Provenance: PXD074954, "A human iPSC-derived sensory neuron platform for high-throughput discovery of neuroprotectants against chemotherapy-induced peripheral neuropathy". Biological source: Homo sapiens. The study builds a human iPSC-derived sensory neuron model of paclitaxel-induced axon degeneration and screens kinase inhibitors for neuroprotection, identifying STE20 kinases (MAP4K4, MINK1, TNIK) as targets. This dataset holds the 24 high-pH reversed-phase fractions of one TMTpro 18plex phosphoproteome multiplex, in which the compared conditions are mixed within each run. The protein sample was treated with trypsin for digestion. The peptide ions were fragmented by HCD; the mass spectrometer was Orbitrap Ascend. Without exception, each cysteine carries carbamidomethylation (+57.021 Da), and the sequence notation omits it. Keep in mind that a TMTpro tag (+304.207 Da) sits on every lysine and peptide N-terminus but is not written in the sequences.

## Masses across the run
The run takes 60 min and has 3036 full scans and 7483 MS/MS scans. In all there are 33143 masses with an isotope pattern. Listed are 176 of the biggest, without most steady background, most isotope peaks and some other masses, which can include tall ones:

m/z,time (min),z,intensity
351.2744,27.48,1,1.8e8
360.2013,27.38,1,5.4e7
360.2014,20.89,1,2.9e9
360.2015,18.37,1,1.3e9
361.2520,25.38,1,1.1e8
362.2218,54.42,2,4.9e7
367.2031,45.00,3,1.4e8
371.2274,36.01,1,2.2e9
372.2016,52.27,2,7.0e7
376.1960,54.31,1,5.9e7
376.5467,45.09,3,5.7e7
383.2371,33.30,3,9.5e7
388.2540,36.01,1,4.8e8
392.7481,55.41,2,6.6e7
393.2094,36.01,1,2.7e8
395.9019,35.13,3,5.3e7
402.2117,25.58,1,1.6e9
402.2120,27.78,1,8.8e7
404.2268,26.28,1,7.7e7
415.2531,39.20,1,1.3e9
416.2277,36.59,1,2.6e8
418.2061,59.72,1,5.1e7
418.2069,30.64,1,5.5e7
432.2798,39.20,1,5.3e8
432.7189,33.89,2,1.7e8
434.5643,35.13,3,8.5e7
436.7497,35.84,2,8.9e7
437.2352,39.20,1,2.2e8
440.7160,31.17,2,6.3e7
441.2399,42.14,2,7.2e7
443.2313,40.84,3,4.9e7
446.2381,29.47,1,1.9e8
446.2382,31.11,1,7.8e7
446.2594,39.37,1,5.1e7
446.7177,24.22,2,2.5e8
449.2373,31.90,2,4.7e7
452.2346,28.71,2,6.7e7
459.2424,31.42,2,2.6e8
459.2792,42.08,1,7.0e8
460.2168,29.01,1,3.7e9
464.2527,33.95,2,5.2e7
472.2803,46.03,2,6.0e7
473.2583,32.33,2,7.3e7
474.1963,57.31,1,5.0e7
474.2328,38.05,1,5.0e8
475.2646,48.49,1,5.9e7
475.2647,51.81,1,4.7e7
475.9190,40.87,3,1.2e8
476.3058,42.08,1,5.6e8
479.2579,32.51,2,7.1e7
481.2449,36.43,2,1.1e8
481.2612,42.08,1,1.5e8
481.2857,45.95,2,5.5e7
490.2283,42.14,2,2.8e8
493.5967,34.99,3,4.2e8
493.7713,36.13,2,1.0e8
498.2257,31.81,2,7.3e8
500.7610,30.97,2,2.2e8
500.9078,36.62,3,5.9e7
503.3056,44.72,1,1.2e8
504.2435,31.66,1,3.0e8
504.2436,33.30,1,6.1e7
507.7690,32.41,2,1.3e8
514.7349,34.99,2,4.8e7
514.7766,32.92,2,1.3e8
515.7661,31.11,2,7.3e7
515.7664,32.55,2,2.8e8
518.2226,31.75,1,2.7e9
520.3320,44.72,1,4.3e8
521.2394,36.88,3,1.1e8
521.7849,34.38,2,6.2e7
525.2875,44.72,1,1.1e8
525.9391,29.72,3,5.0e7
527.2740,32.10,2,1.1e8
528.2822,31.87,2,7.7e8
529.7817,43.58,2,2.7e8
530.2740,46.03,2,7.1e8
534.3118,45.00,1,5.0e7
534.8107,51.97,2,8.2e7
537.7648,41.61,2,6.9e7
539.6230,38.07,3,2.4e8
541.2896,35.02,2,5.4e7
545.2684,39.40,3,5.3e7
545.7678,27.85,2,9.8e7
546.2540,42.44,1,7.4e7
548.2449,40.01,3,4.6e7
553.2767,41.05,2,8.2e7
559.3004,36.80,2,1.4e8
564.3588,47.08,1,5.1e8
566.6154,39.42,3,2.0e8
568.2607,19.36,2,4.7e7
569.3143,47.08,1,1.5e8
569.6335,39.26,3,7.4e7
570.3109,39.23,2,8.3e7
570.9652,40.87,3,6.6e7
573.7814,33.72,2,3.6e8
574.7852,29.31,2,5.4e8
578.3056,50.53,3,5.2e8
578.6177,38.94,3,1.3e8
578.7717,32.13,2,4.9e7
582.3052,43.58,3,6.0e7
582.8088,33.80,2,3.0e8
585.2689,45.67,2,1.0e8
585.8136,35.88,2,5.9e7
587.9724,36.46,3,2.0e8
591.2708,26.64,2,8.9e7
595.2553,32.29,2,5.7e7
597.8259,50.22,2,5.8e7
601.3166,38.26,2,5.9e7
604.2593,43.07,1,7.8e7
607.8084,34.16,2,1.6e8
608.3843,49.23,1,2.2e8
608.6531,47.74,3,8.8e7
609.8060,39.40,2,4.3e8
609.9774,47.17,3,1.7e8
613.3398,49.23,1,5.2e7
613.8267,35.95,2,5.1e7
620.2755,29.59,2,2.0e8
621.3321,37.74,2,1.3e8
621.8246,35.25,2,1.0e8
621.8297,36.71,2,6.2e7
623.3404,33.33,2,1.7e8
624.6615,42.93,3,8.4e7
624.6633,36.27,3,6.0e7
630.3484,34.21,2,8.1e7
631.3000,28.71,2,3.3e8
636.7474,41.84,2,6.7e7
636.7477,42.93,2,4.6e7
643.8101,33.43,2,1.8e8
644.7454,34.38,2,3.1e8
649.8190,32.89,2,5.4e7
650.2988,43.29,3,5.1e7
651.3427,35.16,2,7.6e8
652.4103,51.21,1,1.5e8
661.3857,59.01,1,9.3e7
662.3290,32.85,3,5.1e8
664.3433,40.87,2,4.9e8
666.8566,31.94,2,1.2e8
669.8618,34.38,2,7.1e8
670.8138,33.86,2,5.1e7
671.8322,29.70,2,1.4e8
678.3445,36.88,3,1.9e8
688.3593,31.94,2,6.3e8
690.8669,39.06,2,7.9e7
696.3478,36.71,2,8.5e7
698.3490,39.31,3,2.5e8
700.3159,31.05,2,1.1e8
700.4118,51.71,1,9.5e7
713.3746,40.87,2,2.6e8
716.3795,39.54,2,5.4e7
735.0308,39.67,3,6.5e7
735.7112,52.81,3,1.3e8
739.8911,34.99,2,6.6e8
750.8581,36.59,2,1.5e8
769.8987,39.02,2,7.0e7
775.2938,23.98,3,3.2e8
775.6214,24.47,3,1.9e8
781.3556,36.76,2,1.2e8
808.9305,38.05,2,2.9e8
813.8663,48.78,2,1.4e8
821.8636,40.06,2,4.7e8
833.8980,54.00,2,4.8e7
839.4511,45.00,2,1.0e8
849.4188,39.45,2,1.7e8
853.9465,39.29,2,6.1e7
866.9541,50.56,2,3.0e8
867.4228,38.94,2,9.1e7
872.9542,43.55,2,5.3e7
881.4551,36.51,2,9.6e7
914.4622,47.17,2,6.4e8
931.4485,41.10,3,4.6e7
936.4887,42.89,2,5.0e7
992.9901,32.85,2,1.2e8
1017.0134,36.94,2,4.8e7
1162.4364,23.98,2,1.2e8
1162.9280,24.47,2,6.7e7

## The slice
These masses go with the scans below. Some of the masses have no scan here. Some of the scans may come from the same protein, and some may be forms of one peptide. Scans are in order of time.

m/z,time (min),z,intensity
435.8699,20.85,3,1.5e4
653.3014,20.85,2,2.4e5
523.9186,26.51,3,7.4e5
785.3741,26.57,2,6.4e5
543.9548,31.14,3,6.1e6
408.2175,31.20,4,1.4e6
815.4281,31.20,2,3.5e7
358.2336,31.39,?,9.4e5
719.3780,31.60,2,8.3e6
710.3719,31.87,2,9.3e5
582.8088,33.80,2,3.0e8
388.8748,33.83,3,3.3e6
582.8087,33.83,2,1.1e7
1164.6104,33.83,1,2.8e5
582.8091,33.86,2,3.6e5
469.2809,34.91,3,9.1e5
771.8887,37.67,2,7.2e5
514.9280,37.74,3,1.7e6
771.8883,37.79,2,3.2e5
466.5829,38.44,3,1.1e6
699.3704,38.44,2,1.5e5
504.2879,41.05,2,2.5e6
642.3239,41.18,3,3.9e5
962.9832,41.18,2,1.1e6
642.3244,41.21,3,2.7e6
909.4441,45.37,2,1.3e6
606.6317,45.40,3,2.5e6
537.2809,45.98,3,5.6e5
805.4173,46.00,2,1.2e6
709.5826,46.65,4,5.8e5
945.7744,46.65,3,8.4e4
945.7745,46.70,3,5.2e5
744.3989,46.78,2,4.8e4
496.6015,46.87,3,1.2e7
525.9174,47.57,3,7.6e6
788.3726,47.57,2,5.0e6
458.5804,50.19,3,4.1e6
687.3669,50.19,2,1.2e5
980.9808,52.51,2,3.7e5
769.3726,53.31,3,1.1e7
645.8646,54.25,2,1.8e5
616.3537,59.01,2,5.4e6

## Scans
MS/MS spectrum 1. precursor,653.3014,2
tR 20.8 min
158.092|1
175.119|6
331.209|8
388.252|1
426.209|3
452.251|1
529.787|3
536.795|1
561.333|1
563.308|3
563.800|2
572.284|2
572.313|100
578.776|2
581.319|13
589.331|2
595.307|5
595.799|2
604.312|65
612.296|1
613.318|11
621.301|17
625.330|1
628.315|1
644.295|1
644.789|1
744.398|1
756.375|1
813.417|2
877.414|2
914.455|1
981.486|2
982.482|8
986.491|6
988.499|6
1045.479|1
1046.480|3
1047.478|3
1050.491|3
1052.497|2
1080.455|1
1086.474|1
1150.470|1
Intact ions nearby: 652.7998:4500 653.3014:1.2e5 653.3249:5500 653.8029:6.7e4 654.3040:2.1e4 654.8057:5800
Sequences that fit: {"M(+15.99)QGGNS(+79.97)GVR": "very high, 99%"}
Peak identities: 158.092 = y1-NH3, 175.119 = y1, 331.209 = y3, 452.251 = b1, 604.312 = precursor-H3PO4²⁺, 621.301 = precursor-CH4SO²⁺, 628.315 = y7-H3PO4, 644.295 = precursor-H2O²⁺, 644.789 = precursor-NH3²⁺, 744.398 = b5-CH4SO, 756.375 = y8-H3PO4, 877.414 = b6-H3PO4

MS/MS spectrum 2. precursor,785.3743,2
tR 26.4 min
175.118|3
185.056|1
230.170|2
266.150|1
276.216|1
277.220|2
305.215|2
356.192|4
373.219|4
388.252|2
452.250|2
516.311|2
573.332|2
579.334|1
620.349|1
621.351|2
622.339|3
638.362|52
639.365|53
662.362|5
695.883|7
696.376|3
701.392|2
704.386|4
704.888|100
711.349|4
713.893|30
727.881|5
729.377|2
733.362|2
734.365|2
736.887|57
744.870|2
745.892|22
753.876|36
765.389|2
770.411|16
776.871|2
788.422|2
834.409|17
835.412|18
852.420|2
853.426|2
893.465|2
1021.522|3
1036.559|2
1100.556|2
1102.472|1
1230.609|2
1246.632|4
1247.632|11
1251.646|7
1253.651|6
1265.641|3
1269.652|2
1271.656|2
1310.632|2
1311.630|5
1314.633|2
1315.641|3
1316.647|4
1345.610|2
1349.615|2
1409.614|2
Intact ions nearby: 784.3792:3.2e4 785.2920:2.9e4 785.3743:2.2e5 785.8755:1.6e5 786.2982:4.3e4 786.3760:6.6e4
Sequences that fit: {"M(+15.99)QGQS(+79.97)PPAPTR": "very high, 99%"}
Peak identities: 175.118 = y1, 305.215 = whole tag, 356.192 = y3-NH3, 373.219 = y3, 452.250 = b1, 516.311 = b2-CH4SO, 573.332 = b3-CH4SO, 620.349 = y6-H2O, 638.362 = y6, 701.392 = b4-CH4SO, 765.389 = b4, 834.409 = b5-H3PO4, 835.412 = b5-H3PO4 iso1

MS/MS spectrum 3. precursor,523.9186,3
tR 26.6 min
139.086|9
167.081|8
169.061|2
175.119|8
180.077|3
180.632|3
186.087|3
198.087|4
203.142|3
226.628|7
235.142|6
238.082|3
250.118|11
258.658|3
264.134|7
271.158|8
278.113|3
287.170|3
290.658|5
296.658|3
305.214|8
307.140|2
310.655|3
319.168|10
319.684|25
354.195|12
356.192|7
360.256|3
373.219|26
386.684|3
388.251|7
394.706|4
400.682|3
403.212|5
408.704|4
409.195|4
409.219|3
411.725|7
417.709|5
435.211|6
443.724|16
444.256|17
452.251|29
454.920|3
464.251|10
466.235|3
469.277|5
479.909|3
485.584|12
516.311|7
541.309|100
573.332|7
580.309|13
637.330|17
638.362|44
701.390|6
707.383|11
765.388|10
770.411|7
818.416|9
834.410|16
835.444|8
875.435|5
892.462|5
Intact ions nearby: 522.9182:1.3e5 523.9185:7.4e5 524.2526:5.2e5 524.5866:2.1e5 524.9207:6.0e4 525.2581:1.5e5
Same neutral mass as scan 2, at another charge and at about the same time. The peaks in common include scan 2's b1, b4, y1, y3 and y6.
Sequences that fit: {"M(+15.99)QGQS(+79.97)PPAPTR": "very high, 99%"}
Peak identities: 175.119 = y1, 186.087 = internal-QG, 271.158 = y5²⁺, 305.214 = whole tag, 319.684 = y6²⁺, 354.195 = y7-H3PO4²⁺, 356.192 = y3-NH3, 373.219 = y3, 444.256 = y4, 452.251 = b1, 464.251 = internal-PPAPT, 516.311 = b2-CH4SO, 541.309 = y5, 573.332 = b3-CH4SO, 580.309 = b2, 637.330 = b3, 638.362 = y6, 701.390 = b4-CH4SO, 707.383 = y7-H3PO4, 765.388 = b4, 834.410 = b5-H3PO4, 835.444 = y8-H3PO4, 892.462 = y9-H3PO4

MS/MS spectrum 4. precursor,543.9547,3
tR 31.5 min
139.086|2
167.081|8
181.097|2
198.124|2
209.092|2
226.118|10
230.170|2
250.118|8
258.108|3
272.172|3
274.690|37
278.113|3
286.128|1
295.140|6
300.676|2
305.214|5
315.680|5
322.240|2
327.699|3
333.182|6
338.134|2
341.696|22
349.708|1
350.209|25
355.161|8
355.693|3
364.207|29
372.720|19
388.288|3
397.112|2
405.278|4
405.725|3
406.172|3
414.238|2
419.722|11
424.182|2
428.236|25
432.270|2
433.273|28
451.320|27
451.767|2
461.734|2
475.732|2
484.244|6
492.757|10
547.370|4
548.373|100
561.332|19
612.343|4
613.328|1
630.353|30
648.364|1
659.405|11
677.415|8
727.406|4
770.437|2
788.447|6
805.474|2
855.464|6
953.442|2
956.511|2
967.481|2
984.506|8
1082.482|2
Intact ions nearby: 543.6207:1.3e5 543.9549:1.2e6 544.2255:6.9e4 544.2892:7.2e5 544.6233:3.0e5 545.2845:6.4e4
Sequences that fit: {"QQS(+79.97)PQEPK": "very high, 99%"}
Peak identities: 198.124 = internal-PQ-CO, 226.118 = internal-PQ, 258.108 = internal-QE, 274.690 = y2²⁺, 305.214 = whole tag, 355.161 = internal-PQE, 405.278 = a1, 433.273 = b1, 451.320 = y1, 451.767 = y5²⁺, 548.373 = y2, 561.332 = b2, 630.353 = b3-H3PO4, 659.405 = y3-H2O, 677.415 = y3, 727.406 = b4-H3PO4, 788.447 = y4-NH3, 805.474 = y4, 855.464 = b5-H3PO4, 953.442 = b5, 984.506 = b6-H3PO4, 1082.482 = b6

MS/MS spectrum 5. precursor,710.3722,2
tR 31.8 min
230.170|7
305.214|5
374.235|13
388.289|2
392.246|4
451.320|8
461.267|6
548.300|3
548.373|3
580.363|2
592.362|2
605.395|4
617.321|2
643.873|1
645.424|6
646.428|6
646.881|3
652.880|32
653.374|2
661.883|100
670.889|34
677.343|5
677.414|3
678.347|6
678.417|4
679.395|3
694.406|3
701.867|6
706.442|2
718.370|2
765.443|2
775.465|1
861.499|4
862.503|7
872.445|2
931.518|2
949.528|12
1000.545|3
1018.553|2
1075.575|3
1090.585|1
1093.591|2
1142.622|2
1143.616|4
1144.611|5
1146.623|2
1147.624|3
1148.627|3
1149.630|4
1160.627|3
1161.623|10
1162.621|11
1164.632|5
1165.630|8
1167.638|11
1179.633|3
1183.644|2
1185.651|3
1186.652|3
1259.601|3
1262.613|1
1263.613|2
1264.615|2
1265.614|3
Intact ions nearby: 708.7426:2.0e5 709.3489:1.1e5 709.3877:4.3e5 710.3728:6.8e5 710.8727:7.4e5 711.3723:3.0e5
Sequences that fit: {"SESS(+79.97)PPK": "low, 50%", "SES(+79.97)SPPK": "very low, 35%"}
These differ only in where the modification sits.
Peak identities, assuming the first: 305.214 = whole tag, 392.246 = b1, 451.320 = y1, 548.373 = y2, 645.424 = y3, 677.343 = b4-H3PO4, 701.867 = precursor-NH3²⁺

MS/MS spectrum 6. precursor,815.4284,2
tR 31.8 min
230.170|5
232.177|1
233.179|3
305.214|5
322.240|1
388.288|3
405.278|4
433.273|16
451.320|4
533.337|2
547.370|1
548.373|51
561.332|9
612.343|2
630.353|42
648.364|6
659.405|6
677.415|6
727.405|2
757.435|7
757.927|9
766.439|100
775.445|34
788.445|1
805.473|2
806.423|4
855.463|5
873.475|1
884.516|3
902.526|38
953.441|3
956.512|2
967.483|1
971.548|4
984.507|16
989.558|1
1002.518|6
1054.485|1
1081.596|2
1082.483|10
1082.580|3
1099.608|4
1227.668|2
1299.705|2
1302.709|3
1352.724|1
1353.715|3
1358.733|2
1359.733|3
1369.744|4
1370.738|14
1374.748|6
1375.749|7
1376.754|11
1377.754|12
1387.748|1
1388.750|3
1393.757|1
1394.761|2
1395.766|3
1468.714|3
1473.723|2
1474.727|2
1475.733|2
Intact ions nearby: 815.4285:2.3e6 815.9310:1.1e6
The same neutral mass as scan 4, at another charge and at about the same time. The peaks in common include scan 4's b1, b2, b5, b6, y1, y2, y3 and y4.
Sequences that fit: {"QQS(+79.97)PQEPK": "very high, 99%"}
Peak identities: 305.214 = whole tag, 405.278 = a1, 433.273 = b1, 451.320 = y1, 533.337 = a2, 548.373 = y2, 561.332 = b2, 630.353 = b3-H3PO4, 659.405 = y3-H2O, 677.415 = y3, 727.405 = b4-H3PO4, 766.439 = precursor-H3PO4²⁺, 788.445 = y4-NH3, 805.473 = y4, 806.423 = precursor-H2O²⁺, 855.463 = b5-H3PO4, 884.516 = y5-H2O, 902.526 = y5, 953.441 = b5, 971.548 = y6-H3PO4, 984.507 = b6-H3PO4, 1054.485 = a6, 1082.483 = b6, 1099.608 = y7-H3PO4

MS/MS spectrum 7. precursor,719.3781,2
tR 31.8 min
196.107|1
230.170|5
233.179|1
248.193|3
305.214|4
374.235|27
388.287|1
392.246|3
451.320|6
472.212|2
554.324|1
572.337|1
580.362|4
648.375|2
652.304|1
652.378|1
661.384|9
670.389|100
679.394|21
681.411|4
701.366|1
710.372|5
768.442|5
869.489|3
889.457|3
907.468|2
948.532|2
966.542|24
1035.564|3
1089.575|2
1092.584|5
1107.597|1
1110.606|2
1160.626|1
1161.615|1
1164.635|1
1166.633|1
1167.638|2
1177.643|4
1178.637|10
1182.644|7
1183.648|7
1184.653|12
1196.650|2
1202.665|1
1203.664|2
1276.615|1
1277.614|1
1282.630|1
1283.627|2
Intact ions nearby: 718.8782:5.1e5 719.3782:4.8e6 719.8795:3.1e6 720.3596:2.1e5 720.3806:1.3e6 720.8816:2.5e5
Sequences that fit: {"S(+79.97)PTSTEK": "very high, 99%"}
Peak identities: 305.214 = whole tag, 451.320 = y1, 472.212 = b1, 572.337 = b3-H3PO4, 580.362 = y2, 652.304 = b3-H2O, 670.389 = precursor-H3PO4²⁺, 681.411 = y3, 710.372 = precursor-H2O²⁺, 768.442 = y4, 869.489 = y5, 889.457 = b6-H3PO4, 948.532 = y6-H2O, 966.542 = y6

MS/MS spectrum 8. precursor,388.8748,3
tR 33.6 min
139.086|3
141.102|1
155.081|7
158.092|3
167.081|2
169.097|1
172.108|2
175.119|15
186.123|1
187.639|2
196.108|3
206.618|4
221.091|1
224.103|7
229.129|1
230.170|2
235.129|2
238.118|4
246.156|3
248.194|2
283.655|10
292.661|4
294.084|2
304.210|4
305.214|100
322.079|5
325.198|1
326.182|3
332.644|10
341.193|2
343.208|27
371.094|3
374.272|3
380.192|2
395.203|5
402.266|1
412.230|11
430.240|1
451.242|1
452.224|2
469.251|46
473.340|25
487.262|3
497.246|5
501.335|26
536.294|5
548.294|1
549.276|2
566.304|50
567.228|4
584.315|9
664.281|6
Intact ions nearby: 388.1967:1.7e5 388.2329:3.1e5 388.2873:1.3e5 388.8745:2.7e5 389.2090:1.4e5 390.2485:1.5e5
Sequences that fit: {"PVPGS(+79.97)PAR": "very high, 99%"}
Peak identities: 141.102 = internal-PA-CO, 155.081 = internal-PG, 158.092 = y1-NH3, 169.097 = internal-PA, 172.108 = y3²⁺, 175.119 = y1, 206.618 = y4-H3PO4²⁺, 229.129 = y2-NH3, 235.129 = y5-H3PO4²⁺, 246.156 = y2, 283.655 = y6-H3PO4²⁺, 305.214 = whole tag, 322.079 = internal-PGS(+79.97), 325.198 = y3-H2O, 326.182 = y3-NH3, 332.644 = y6²⁺, 343.208 = y3, 374.272 = a1, 402.266 = b1, 412.230 = y4-H3PO4, 469.251 = y5-H3PO4, 473.340 = a2, 501.335 = b2, 566.304 = y6-H3PO4, 567.228 = y5, 664.281 = y6

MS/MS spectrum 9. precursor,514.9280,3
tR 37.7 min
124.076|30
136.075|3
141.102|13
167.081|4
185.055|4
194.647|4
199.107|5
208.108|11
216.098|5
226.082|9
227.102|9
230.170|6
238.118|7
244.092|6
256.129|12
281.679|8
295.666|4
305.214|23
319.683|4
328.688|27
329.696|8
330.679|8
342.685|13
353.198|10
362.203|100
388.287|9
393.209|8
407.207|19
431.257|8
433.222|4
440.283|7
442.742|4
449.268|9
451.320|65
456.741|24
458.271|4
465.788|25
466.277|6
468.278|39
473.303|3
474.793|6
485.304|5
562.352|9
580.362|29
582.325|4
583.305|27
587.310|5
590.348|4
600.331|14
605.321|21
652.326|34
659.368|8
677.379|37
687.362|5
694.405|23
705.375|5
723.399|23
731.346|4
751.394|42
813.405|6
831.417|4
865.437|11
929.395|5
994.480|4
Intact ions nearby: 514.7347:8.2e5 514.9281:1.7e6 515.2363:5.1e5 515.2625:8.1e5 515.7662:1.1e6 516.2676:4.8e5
Sequences that fit: {"YDS(+79.97)VNEK": "very high, 99%"}
Peak identities: 136.075 = immonium Y, 281.679 = y2-H2O²⁺, 305.214 = whole tag, 440.283 = a1, 451.320 = y1, 468.278 = b1, 562.352 = y2-H2O, 580.362 = y2, 583.305 = b2, 652.326 = b3-H3PO4, 677.379 = y3-NH3, 694.405 = y3, 751.394 = b4-H3PO4, 865.437 = b5-H3PO4, 994.480 = b6-H3PO4

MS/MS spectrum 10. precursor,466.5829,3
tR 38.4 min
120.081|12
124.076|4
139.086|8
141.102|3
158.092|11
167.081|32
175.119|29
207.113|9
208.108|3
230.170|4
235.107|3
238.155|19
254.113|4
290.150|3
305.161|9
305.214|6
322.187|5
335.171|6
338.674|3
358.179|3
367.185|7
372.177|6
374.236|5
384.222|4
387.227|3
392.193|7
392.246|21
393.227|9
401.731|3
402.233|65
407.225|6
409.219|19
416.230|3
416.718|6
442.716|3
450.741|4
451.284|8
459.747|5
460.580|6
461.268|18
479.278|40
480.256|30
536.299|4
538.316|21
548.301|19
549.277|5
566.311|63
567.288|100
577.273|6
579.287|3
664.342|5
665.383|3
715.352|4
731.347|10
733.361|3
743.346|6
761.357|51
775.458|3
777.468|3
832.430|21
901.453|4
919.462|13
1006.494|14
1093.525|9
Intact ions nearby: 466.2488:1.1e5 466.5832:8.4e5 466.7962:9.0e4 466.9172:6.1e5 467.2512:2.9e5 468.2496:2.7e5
Sequences that fit: {"SSSVS(-18.01)PSASFR": "high, 90%"}
Peak identities: 120.081 = immonium F, 139.086 = internal-S(-18.01)P-CO, 158.092 = y1-NH3, 167.081 = internal-S(-18.01)P, 175.119 = y1, 207.113 = internal-SF-CO, 235.107 = internal-SF, 254.113 = internal-S(-18.01)PS, 305.161 = y2-NH3, 305.214 = whole tag, 322.187 = y2, 358.179 = y7-H2O²⁺, 367.185 = y7²⁺, 392.193 = y3-NH3, 392.246 = b1, 409.219 = y3, 416.718 = y8²⁺, 451.284 = a2, 460.580 = precursor-H2O³⁺, 461.268 = b2-H2O, 479.278 = b2, 480.256 = y4, 538.316 = a3, 548.301 = b3-H2O, 549.277 = y5-H2O, 566.311 = b3, 567.288 = y5, 664.342 = y6, 665.383 = b4, 715.352 = y7-H2O, 733.361 = y7, 832.430 = y8, 901.453 = y9-H2O, 919.462 = y9, 1006.494 = y10

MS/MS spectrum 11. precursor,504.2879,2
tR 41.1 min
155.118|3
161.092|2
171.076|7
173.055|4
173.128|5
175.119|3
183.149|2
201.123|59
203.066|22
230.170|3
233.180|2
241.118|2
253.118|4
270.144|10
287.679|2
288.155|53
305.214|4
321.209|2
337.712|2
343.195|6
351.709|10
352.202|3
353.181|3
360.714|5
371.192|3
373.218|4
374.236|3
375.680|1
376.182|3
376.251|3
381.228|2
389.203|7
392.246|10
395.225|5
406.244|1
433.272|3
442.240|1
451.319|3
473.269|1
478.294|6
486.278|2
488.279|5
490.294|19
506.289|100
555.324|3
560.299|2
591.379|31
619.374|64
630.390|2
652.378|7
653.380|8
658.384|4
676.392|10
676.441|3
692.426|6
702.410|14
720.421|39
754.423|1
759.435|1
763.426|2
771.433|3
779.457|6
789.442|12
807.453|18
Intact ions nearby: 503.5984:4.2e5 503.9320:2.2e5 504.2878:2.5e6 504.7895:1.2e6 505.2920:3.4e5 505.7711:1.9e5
Sequences that fit: {"SNITS(-18.01)LS": "moderate, 70%", "SNITSLS(-18.01)": "very low, 20%"}
These differ only in where the modification sits.
Peak identities, assuming the first: 171.076 = internal-TS(-18.01), 201.123 = y2-H2O, 270.144 = y3-H2O, 288.155 = y3, 305.214 = whole tag, 371.192 = y4-H2O, 389.203 = y4, 392.246 = b1, 478.294 = a2, 488.279 = b2-H2O, 506.289 = b2, 591.379 = a3, 619.374 = b3, 692.426 = a4, 702.410 = b4-H2O, 720.421 = b4, 771.433 = b5-H2O, 789.442 = b5

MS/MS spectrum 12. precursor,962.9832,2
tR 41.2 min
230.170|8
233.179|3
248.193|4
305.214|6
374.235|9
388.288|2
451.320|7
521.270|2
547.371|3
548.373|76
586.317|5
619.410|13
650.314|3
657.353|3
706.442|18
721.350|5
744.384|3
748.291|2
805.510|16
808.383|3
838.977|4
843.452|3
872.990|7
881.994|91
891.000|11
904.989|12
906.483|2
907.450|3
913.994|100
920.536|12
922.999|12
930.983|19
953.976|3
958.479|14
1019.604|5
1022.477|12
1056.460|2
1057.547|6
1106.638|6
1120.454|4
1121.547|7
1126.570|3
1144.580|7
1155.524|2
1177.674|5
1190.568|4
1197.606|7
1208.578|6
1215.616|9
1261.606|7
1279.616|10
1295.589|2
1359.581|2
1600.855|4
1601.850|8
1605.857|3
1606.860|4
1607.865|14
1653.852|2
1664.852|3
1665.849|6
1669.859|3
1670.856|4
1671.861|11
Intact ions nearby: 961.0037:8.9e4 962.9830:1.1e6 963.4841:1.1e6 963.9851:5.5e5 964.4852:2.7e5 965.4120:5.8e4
Sequences that fit: {"S(+79.97)M(+15.99)EASVDVSAPK": "very high, 99%"}
Peak identities: 305.214 = whole tag, 451.320 = y1, 521.270 = b2-H3PO4, 548.373 = y2, 619.410 = y3, 650.314 = b3-H3PO4, 706.442 = y4, 721.350 = b4-H3PO4, 748.291 = b3, 805.510 = y5, 808.383 = b5-H3PO4, 907.450 = b6-H3PO4, 913.994 = precursor-H3PO4²⁺, 920.536 = y6, 930.983 = precursor-CH4SO²⁺, 953.976 = precursor-H2O²⁺, 1019.604 = y7, 1022.477 = b7-H3PO4, 1056.460 = b7-CH4SO, 1106.638 = y8, 1120.454 = b7, 1121.547 = b8-H3PO4, 1155.524 = b8-CH4SO, 1177.674 = y9, 1208.578 = b9-H3PO4, 1279.616 = b10-H3PO4, 1359.581 = b10-H2O

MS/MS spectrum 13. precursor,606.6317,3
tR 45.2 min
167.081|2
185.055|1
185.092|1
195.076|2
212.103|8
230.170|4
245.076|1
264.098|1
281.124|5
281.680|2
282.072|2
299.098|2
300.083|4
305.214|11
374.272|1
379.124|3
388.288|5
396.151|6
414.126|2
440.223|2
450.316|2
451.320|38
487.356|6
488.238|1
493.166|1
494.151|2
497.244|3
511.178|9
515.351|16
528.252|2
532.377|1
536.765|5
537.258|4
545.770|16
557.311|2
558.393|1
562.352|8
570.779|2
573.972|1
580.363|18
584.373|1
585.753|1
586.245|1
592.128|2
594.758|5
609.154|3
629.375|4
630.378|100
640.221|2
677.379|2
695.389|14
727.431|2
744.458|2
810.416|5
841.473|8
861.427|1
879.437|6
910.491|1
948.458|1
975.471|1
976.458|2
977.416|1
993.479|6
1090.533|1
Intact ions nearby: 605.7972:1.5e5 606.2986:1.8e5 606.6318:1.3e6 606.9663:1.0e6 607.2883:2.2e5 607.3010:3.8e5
Sequences that fit: {"PLDPNS(+79.97)DDEK": "very high, 99%"}
Peak identities: 212.103 = internal-PN, 245.076 = internal-DE, 281.680 = y2-H2O²⁺, 305.214 = whole tag, 374.272 = a1, 440.223 = y5-H3PO4²⁺, 451.320 = y1, 487.356 = a2, 497.244 = y6-H3PO4²⁺, 515.351 = b2, 545.770 = y7-H3PO4²⁺, 562.352 = y2-H2O, 573.972 = precursor-H3PO4³⁺, 580.363 = y2, 585.753 = y7-H2O²⁺, 586.245 = y7-NH3²⁺, 594.758 = y7²⁺, 609.154 = internal-PNS(+79.97)DD, 630.378 = b3, 677.379 = y3-H2O, 695.389 = y3, 727.431 = b4, 810.416 = y4, 841.473 = b5, 879.437 = y5-H3PO4, 910.491 = b6-H3PO4, 977.416 = y5, 993.479 = y6-H3PO4, 1090.533 = y7-H3PO4

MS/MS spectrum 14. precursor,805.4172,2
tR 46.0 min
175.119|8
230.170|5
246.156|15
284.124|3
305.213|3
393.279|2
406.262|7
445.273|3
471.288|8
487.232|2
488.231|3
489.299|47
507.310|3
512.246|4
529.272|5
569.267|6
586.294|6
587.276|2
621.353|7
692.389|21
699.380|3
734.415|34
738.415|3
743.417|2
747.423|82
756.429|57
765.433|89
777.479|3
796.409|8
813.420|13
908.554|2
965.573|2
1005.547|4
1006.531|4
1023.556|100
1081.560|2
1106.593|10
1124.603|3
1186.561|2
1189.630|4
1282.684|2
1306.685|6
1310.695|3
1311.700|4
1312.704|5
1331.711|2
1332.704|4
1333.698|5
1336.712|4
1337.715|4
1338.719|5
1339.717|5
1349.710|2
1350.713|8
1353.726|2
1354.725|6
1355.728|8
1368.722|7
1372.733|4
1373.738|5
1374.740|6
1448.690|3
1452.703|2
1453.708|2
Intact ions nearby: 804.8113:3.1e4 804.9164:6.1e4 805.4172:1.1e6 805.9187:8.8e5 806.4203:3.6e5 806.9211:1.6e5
Sequences that fit: {"TT(+79.97)PLGGLGPGEAR": "very high, 99%"}
Peak identities: 175.119 = y1, 246.156 = y2, 284.124 = internal-PGE, 305.213 = whole tag, 406.262 = b1, 489.299 = b2-H3PO4, 512.246 = y5-NH3, 529.272 = y5, 569.267 = b2-H2O, 586.294 = y6, 587.276 = b2, 699.380 = y7, 756.429 = precursor-H3PO4²⁺, 796.409 = precursor-H2O²⁺, 813.420 = y9, 1005.547 = y11-H2O, 1006.531 = b7-H2O, 1023.556 = y11, 1081.560 = b8, 1106.593 = y12-H3PO4, 1186.561 = y12-H2O

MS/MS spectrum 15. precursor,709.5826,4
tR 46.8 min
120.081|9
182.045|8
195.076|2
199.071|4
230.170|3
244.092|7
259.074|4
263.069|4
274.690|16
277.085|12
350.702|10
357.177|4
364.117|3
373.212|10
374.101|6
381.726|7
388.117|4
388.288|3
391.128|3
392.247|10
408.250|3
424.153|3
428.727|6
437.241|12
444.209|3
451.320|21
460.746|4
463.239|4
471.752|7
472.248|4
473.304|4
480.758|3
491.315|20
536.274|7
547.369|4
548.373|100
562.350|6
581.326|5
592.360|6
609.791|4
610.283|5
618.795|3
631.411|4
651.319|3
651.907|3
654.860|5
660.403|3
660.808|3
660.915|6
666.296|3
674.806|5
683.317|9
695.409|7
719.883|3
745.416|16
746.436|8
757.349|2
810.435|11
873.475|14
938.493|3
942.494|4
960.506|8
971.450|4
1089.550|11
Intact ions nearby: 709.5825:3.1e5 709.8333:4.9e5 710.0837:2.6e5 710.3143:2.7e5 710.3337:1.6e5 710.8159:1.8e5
Sequences that fit: {"SVAS(+79.97)NQSEM(+15.99)EFSSLQDM(+15.99)PK": "very high, 99%"}
Peak identities: 120.081 = immonium F, 244.092 = internal-QD, 259.074 = internal-EM(+15.99)-H2O, 263.069 = internal-DM(+15.99), 274.690 = y2²⁺, 277.085 = internal-EM(+15.99), 357.177 = internal-LQD, 364.117 = internal-SEM(+15.99), 391.128 = internal-QDM(+15.99), 392.247 = b1, 424.153 = internal-M(+15.99)EF, 444.209 = internal-SLQD, 451.320 = y1, 460.746 = y5-H2O²⁺, 473.304 = b2-H2O, 491.315 = b2, 548.373 = y2, 562.350 = b3, 631.411 = y3-CH4SO, 695.409 = y3, 745.416 = b5-H3PO4, 746.436 = y4-CH4SO, 810.435 = y4, 873.475 = b6-H3PO4, 938.493 = y5, 960.506 = b7-H3PO4, 971.450 = b6, 1089.550 = b8-H3PO4

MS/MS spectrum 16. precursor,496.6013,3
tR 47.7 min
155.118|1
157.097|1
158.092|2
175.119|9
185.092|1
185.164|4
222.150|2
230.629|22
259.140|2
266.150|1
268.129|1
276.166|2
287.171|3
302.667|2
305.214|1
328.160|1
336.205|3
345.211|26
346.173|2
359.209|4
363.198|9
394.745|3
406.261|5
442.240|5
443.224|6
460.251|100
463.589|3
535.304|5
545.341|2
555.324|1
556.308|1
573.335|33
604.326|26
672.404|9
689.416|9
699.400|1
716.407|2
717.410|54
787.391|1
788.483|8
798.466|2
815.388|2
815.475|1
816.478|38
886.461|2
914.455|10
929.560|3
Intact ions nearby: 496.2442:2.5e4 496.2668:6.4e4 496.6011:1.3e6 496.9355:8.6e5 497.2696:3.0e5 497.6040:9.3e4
Sequences that fit: {"TES(+79.97)LVIPSTR with an M+1 precursor": "very high, 99%"}
Peak identities: 157.097 = internal-PS-CO, 158.092 = y1-NH3, 175.119 = y1, 185.092 = internal-PS, 230.629 = y4²⁺, 259.140 = y2-NH3, 276.166 = y2, 287.171 = y5²⁺, 305.214 = whole tag, 346.173 = y3-NH3, 363.198 = y3, 406.261 = b1, 442.240 = y4-H2O, 443.224 = y4-NH3, 460.251 = y4, 535.304 = b2, 555.324 = y5-H2O, 556.308 = y5-NH3, 573.335 = y5, 604.326 = b3-H3PO4, 672.404 = y6, 717.410 = b4-H3PO4, 787.391 = a4, 815.388 = b4, 816.478 = b5-H3PO4, 886.461 = a5, 914.455 = b5, 929.560 = b6-H3PO4

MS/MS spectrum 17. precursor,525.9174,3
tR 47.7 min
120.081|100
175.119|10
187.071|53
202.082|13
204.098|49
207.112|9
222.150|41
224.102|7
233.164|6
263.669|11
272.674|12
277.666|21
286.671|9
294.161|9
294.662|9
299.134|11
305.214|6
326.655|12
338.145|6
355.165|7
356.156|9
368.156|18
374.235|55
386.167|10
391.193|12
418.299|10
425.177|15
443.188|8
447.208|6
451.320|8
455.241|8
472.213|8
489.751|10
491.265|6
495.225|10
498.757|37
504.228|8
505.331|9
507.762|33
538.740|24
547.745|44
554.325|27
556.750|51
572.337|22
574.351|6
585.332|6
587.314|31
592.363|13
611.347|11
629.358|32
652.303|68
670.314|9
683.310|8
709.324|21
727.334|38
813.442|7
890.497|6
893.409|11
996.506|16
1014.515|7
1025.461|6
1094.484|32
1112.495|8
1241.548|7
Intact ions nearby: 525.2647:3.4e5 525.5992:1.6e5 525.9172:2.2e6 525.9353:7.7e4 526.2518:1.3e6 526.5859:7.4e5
Sequences that fit: {"S(+79.97)PTGPSNSFLAN": "very high, 99%"}
Peak identities: 120.081 = immonium F, 187.071 = y2-NH3, 202.082 = internal-SN, 204.098 = y2, 299.134 = internal-PSN, 305.214 = whole tag, 356.156 = internal-GPSN, 386.167 = internal-PSNS, 472.213 = b1, 572.337 = b3-H3PO4, 629.358 = b4-H3PO4, 652.303 = b3-H2O, 670.314 = b3, 709.324 = b4-H2O, 727.334 = b4, 813.442 = b6-H3PO4, 893.409 = b6-H2O, 1014.515 = b8-H3PO4, 1025.461 = b7, 1094.484 = b8-H2O, 1112.495 = b8, 1241.548 = b9-H2O

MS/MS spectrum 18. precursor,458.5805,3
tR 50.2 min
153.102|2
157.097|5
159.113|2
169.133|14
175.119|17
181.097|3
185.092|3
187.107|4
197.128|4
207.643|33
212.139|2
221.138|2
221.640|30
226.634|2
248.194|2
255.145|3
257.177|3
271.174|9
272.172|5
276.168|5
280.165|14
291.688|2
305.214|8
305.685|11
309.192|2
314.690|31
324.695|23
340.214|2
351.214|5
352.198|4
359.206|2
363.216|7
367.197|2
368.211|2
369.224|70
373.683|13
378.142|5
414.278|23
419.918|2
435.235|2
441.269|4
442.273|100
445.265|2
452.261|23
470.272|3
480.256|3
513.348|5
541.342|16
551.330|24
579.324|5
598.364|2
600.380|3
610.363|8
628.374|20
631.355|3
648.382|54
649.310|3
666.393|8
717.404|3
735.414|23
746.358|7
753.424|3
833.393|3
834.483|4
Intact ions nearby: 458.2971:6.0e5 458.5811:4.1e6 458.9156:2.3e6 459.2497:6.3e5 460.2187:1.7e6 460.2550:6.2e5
Sequences that fit: {"HVSPVT(+79.97)PPR": "very high, 99%"}
Peak identities: 157.097 = internal-SP-CO, 159.113 = internal-VS-CO, 169.133 = internal-PV-CO, 175.119 = y1, 185.092 = internal-SP, 187.107 = internal-VS, 197.128 = internal-PV, 221.640 = b1²⁺, 226.634 = y4-H3PO4²⁺, 255.145 = y2-NH3, 271.174 = b2²⁺, 272.172 = y2, 276.168 = y5-H3PO4²⁺, 305.214 = whole tag, 305.685 = b3-H2O²⁺, 314.690 = b3²⁺, 324.695 = y6-H3PO4²⁺, 351.214 = y3-H2O, 352.198 = y3-NH3, 363.216 = b4²⁺, 368.211 = y7-H3PO4²⁺, 369.224 = y3, 373.683 = y6²⁺, 378.142 = internal-PVT(+79.97), 414.278 = a1, 442.273 = b1, 452.261 = y4-H3PO4, 513.348 = a2, 541.342 = b2, 551.330 = y5-H3PO4, 600.380 = a3, 610.363 = b3-H2O, 628.374 = b3, 648.382 = y6-H3PO4, 649.310 = y5, 735.414 = y7-H3PO4, 746.358 = y6, 833.393 = y7, 834.483 = y8-H3PO4

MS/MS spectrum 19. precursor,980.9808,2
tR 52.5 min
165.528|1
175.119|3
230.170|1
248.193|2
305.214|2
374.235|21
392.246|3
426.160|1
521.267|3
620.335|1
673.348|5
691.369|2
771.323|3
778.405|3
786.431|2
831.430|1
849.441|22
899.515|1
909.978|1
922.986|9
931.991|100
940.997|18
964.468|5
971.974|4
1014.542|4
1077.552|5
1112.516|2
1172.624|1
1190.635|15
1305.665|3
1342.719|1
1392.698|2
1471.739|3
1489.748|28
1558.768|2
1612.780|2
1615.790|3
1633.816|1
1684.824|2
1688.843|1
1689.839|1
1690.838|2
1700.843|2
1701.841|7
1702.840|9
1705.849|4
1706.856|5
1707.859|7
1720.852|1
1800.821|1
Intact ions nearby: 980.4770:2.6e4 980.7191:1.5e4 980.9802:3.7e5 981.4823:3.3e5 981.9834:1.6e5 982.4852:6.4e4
Sequences that fit: {"S(+79.97)PSDLLDASAVSATSR": "very high, 99%"}
Peak identities: 175.119 = y1, 305.214 = whole tag, 521.267 = y5, 620.335 = y6, 673.348 = b4-H3PO4, 691.369 = y7, 771.323 = b4, 778.405 = y8, 786.431 = b5-H3PO4, 831.430 = y9-H2O, 849.441 = y9, 899.515 = b6-H3PO4, 931.991 = precursor-H3PO4²⁺, 964.468 = y10, 971.974 = precursor-H2O²⁺, 1014.542 = b7-H3PO4, 1077.552 = y11, 1112.516 = b7, 1190.635 = y12, 1305.665 = y13, 1342.719 = b11-H3PO4, 1392.698 = y14, 1471.739 = y15-H2O, 1489.748 = y15

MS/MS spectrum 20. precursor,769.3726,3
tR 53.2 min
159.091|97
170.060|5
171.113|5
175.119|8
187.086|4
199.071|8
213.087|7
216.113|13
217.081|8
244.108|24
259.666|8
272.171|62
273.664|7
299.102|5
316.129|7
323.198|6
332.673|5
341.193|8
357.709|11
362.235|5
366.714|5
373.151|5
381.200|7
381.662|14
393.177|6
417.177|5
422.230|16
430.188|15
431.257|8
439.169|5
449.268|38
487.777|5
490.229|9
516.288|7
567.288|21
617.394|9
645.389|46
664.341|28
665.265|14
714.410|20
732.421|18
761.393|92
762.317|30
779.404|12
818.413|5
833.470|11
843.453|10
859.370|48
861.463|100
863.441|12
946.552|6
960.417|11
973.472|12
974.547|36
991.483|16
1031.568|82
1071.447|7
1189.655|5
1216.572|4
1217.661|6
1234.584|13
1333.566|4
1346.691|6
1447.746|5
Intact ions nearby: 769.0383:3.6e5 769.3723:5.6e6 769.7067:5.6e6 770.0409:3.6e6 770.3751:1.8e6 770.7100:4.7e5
Sequences that fit: {"GSPVSEIGWETPPPES(+79.97)PR": "very high, 99%"}
Peak identities: 159.091 = immonium W, 171.113 = internal-IG, 175.119 = y1, 199.071 = internal-SE-H2O, 216.113 = internal-GW-CO, 217.081 = internal-SE, 244.108 = internal-GW, 272.171 = y2, 316.129 = internal-WE, 332.673 = y6-H3PO4²⁺, 341.193 = y3-H3PO4, 362.235 = b1, 373.151 = y6-NH3²⁺, 381.200 = y7-H3PO4²⁺, 381.662 = y6²⁺, 417.177 = internal-WET, 430.188 = y7²⁺, 431.257 = b2-H2O, 439.169 = y3, 449.268 = b2, 567.288 = y5-H3PO4, 617.394 = a4, 645.389 = b4, 664.341 = y6-H3PO4, 665.265 = y5, 714.410 = b5-H2O, 732.421 = b5, 761.393 = y7-H3PO4, 762.317 = y6, 833.470 = a6, 843.453 = b6-H2O, 859.370 = y7, 861.463 = b6, 946.552 = a7, 960.417 = y8, 974.547 = b7, 991.483 = y9-H3PO4, 1031.568 = b8, 1071.447 = y9-H2O, 1234.584 = y11-H3PO4, 1346.691 = b10, 1447.746 = b11

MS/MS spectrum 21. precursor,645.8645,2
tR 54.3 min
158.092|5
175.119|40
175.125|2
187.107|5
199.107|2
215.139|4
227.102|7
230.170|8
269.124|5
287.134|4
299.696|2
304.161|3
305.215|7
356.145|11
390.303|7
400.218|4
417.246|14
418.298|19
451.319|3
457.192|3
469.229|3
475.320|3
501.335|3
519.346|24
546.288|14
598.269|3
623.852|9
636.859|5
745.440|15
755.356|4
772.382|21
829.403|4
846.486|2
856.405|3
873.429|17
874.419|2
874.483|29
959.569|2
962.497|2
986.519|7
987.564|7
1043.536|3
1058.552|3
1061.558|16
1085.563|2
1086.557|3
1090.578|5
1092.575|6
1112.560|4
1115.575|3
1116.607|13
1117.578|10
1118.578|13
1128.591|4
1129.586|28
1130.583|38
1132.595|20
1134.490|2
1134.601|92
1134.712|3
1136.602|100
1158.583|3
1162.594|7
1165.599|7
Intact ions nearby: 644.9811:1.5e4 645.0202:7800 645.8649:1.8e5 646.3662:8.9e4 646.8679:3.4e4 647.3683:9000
Sequences that fit: {"LTPEEIER": "moderate, 80%", "LTPEELER": "very low, 20%"}
These differ only by I and L, which have the same mass.
Peak identities, assuming the first: 158.092 = y1-NH3, 175.119 = y1, 287.134 = y2-NH3, 304.161 = y2, 305.215 = whole tag, 356.145 = internal-PEE, 390.303 = a1, 400.218 = y3-NH3, 417.246 = y3, 418.298 = b1, 457.192 = internal-TPEE, 469.229 = internal-PEEI, 501.335 = b2-H2O, 519.346 = b2, 546.288 = y4, 598.269 = internal-PEEIE, 636.859 = precursor-H2O²⁺, 745.440 = b4, 755.356 = y6-NH3, 772.382 = y6, 846.486 = a5, 856.405 = y7-NH3, 873.429 = y7, 874.483 = b5, 959.569 = a6, 987.564 = b6, 1116.607 = b7

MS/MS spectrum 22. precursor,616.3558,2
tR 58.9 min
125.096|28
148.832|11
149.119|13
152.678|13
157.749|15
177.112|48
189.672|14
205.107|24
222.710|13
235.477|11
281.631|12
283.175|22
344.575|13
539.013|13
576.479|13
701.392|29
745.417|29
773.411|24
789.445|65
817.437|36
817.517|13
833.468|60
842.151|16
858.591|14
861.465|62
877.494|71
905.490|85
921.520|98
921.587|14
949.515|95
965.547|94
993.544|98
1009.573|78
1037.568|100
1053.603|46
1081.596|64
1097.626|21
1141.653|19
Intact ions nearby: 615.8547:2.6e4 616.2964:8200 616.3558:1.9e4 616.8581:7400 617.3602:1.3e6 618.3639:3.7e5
Sequences that fit: unknown

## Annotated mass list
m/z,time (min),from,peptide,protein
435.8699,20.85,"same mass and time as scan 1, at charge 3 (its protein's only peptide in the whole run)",M(+15.99)QGGNS(+79.97)GVR,EIF2AK1 (rests on one peptide)
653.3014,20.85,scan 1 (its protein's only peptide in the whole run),M(+15.99)QGGNS(+79.97)GVR,EIF2AK1 (rests on one peptide)
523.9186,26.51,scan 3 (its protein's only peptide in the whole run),M(+15.99)QGQS(+79.97)PPAPTR,CKAP5 (rests on one peptide)
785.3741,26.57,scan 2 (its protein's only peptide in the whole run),M(+15.99)QGQS(+79.97)PPAPTR,CKAP5 (rests on one peptide)
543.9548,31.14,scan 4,QQS(+79.97)PQEPK,LIMA1
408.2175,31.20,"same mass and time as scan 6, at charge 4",QQS(+79.97)PQEPK,LIMA1
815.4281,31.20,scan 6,QQS(+79.97)PQEPK,LIMA1
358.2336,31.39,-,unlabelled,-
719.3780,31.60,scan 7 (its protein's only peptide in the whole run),S(+79.97)PTSTEK,PLEKHG3 (rests on one peptide)
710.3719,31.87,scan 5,SESS(+79.97)PPK (site uncertain),LIMA1 (or a close relative)
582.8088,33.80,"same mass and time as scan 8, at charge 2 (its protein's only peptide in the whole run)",PVPGS(+79.97)PAR,CROCC (rests on one peptide)
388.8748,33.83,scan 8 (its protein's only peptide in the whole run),PVPGS(+79.97)PAR,CROCC (rests on one peptide)
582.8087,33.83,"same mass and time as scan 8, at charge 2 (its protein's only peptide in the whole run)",PVPGS(+79.97)PAR,CROCC (rests on one peptide)
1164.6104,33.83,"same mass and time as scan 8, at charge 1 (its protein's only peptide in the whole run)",PVPGS(+79.97)PAR,CROCC (rests on one peptide)
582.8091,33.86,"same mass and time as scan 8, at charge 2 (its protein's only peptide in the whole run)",PVPGS(+79.97)PAR,CROCC (rests on one peptide)
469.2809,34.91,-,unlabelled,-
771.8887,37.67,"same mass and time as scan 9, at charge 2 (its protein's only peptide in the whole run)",YDS(+79.97)VNEK,PCDH7 (rests on one peptide)
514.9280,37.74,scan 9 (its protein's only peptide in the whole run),YDS(+79.97)VNEK,PCDH7 (rests on one peptide)
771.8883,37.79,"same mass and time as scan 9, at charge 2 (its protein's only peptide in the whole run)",YDS(+79.97)VNEK,PCDH7 (rests on one peptide)
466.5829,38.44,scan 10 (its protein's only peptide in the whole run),SSSVS(-18.01)PSASFR,TLE4 (rests on one peptide)
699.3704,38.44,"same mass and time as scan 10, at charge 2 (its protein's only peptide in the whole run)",SSSVS(-18.01)PSASFR,TLE4 (rests on one peptide)
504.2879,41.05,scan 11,SNITS(-18.01)LS (site uncertain),DPYSL3 (or a close relative)
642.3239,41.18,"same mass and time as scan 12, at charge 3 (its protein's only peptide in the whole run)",S(+79.97)M(+15.99)EASVDVSAPK,AHNAK2 (rests on one peptide)
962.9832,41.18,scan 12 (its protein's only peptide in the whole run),S(+79.97)M(+15.99)EASVDVSAPK,AHNAK2 (rests on one peptide)
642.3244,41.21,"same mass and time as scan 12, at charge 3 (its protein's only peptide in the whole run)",S(+79.97)M(+15.99)EASVDVSAPK,AHNAK2 (rests on one peptide)
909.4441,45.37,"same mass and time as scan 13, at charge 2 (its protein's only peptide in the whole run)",PLDPNS(+79.97)DDEK,NKX6-1 (or a close relative) (rests on one peptide)
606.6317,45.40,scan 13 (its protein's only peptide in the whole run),PLDPNS(+79.97)DDEK,NKX6-1 (or a close relative) (rests on one peptide)
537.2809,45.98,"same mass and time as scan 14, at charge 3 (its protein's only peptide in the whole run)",TT(+79.97)PLGGLGPGEAR,FBRSL1 (rests on one peptide)
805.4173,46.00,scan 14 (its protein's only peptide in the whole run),TT(+79.97)PLGGLGPGEAR,FBRSL1 (rests on one peptide)
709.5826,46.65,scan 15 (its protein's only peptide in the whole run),SVAS(+79.97)NQSEM(+15.99)EFSSLQDM(+15.99)PK,CCAR2 (rests on one peptide)
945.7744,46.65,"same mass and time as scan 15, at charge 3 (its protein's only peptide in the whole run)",SVAS(+79.97)NQSEM(+15.99)EFSSLQDM(+15.99)PK,CCAR2 (rests on one peptide)
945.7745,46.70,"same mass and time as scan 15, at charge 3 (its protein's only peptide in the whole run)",SVAS(+79.97)NQSEM(+15.99)EFSSLQDM(+15.99)PK,CCAR2 (rests on one peptide)
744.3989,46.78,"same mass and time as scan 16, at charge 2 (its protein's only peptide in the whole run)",TES(+79.97)LVIPSTR with an M+1 precursor,PACS2 (rests on one peptide)
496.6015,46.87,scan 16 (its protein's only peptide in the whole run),TES(+79.97)LVIPSTR with an M+1 precursor,PACS2 (rests on one peptide)
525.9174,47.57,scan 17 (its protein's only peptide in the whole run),S(+79.97)PTGPSNSFLAN,RBM17 (rests on one peptide)
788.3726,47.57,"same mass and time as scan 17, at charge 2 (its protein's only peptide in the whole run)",S(+79.97)PTGPSNSFLAN,RBM17 (rests on one peptide)
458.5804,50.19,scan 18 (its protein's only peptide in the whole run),HVSPVT(+79.97)PPR,ADAM9 (rests on one peptide)
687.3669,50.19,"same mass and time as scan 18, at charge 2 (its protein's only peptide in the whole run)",HVSPVT(+79.97)PPR,ADAM9 (rests on one peptide)
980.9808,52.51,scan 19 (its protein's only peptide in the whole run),S(+79.97)PSDLLDASAVSATSR,STX10 (rests on one peptide)
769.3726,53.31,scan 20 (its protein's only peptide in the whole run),GSPVSEIGWETPPPES(+79.97)PR,SNTB1 (rests on one peptide)
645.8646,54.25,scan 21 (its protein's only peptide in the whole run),LTPEEIER (I or L uncertain),HSPA5 (or a close relative) (rests on one peptide)
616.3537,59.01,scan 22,unlabelled,-

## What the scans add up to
- Scans 4, 5 and 6: 2 peptides of LIM domain and actin-binding protein 1 (LIMA1, Q9UHB6). These scans cover residues 371-377 and 696-703 of its 759 residues. 1 of the peptides could also come from a close relative.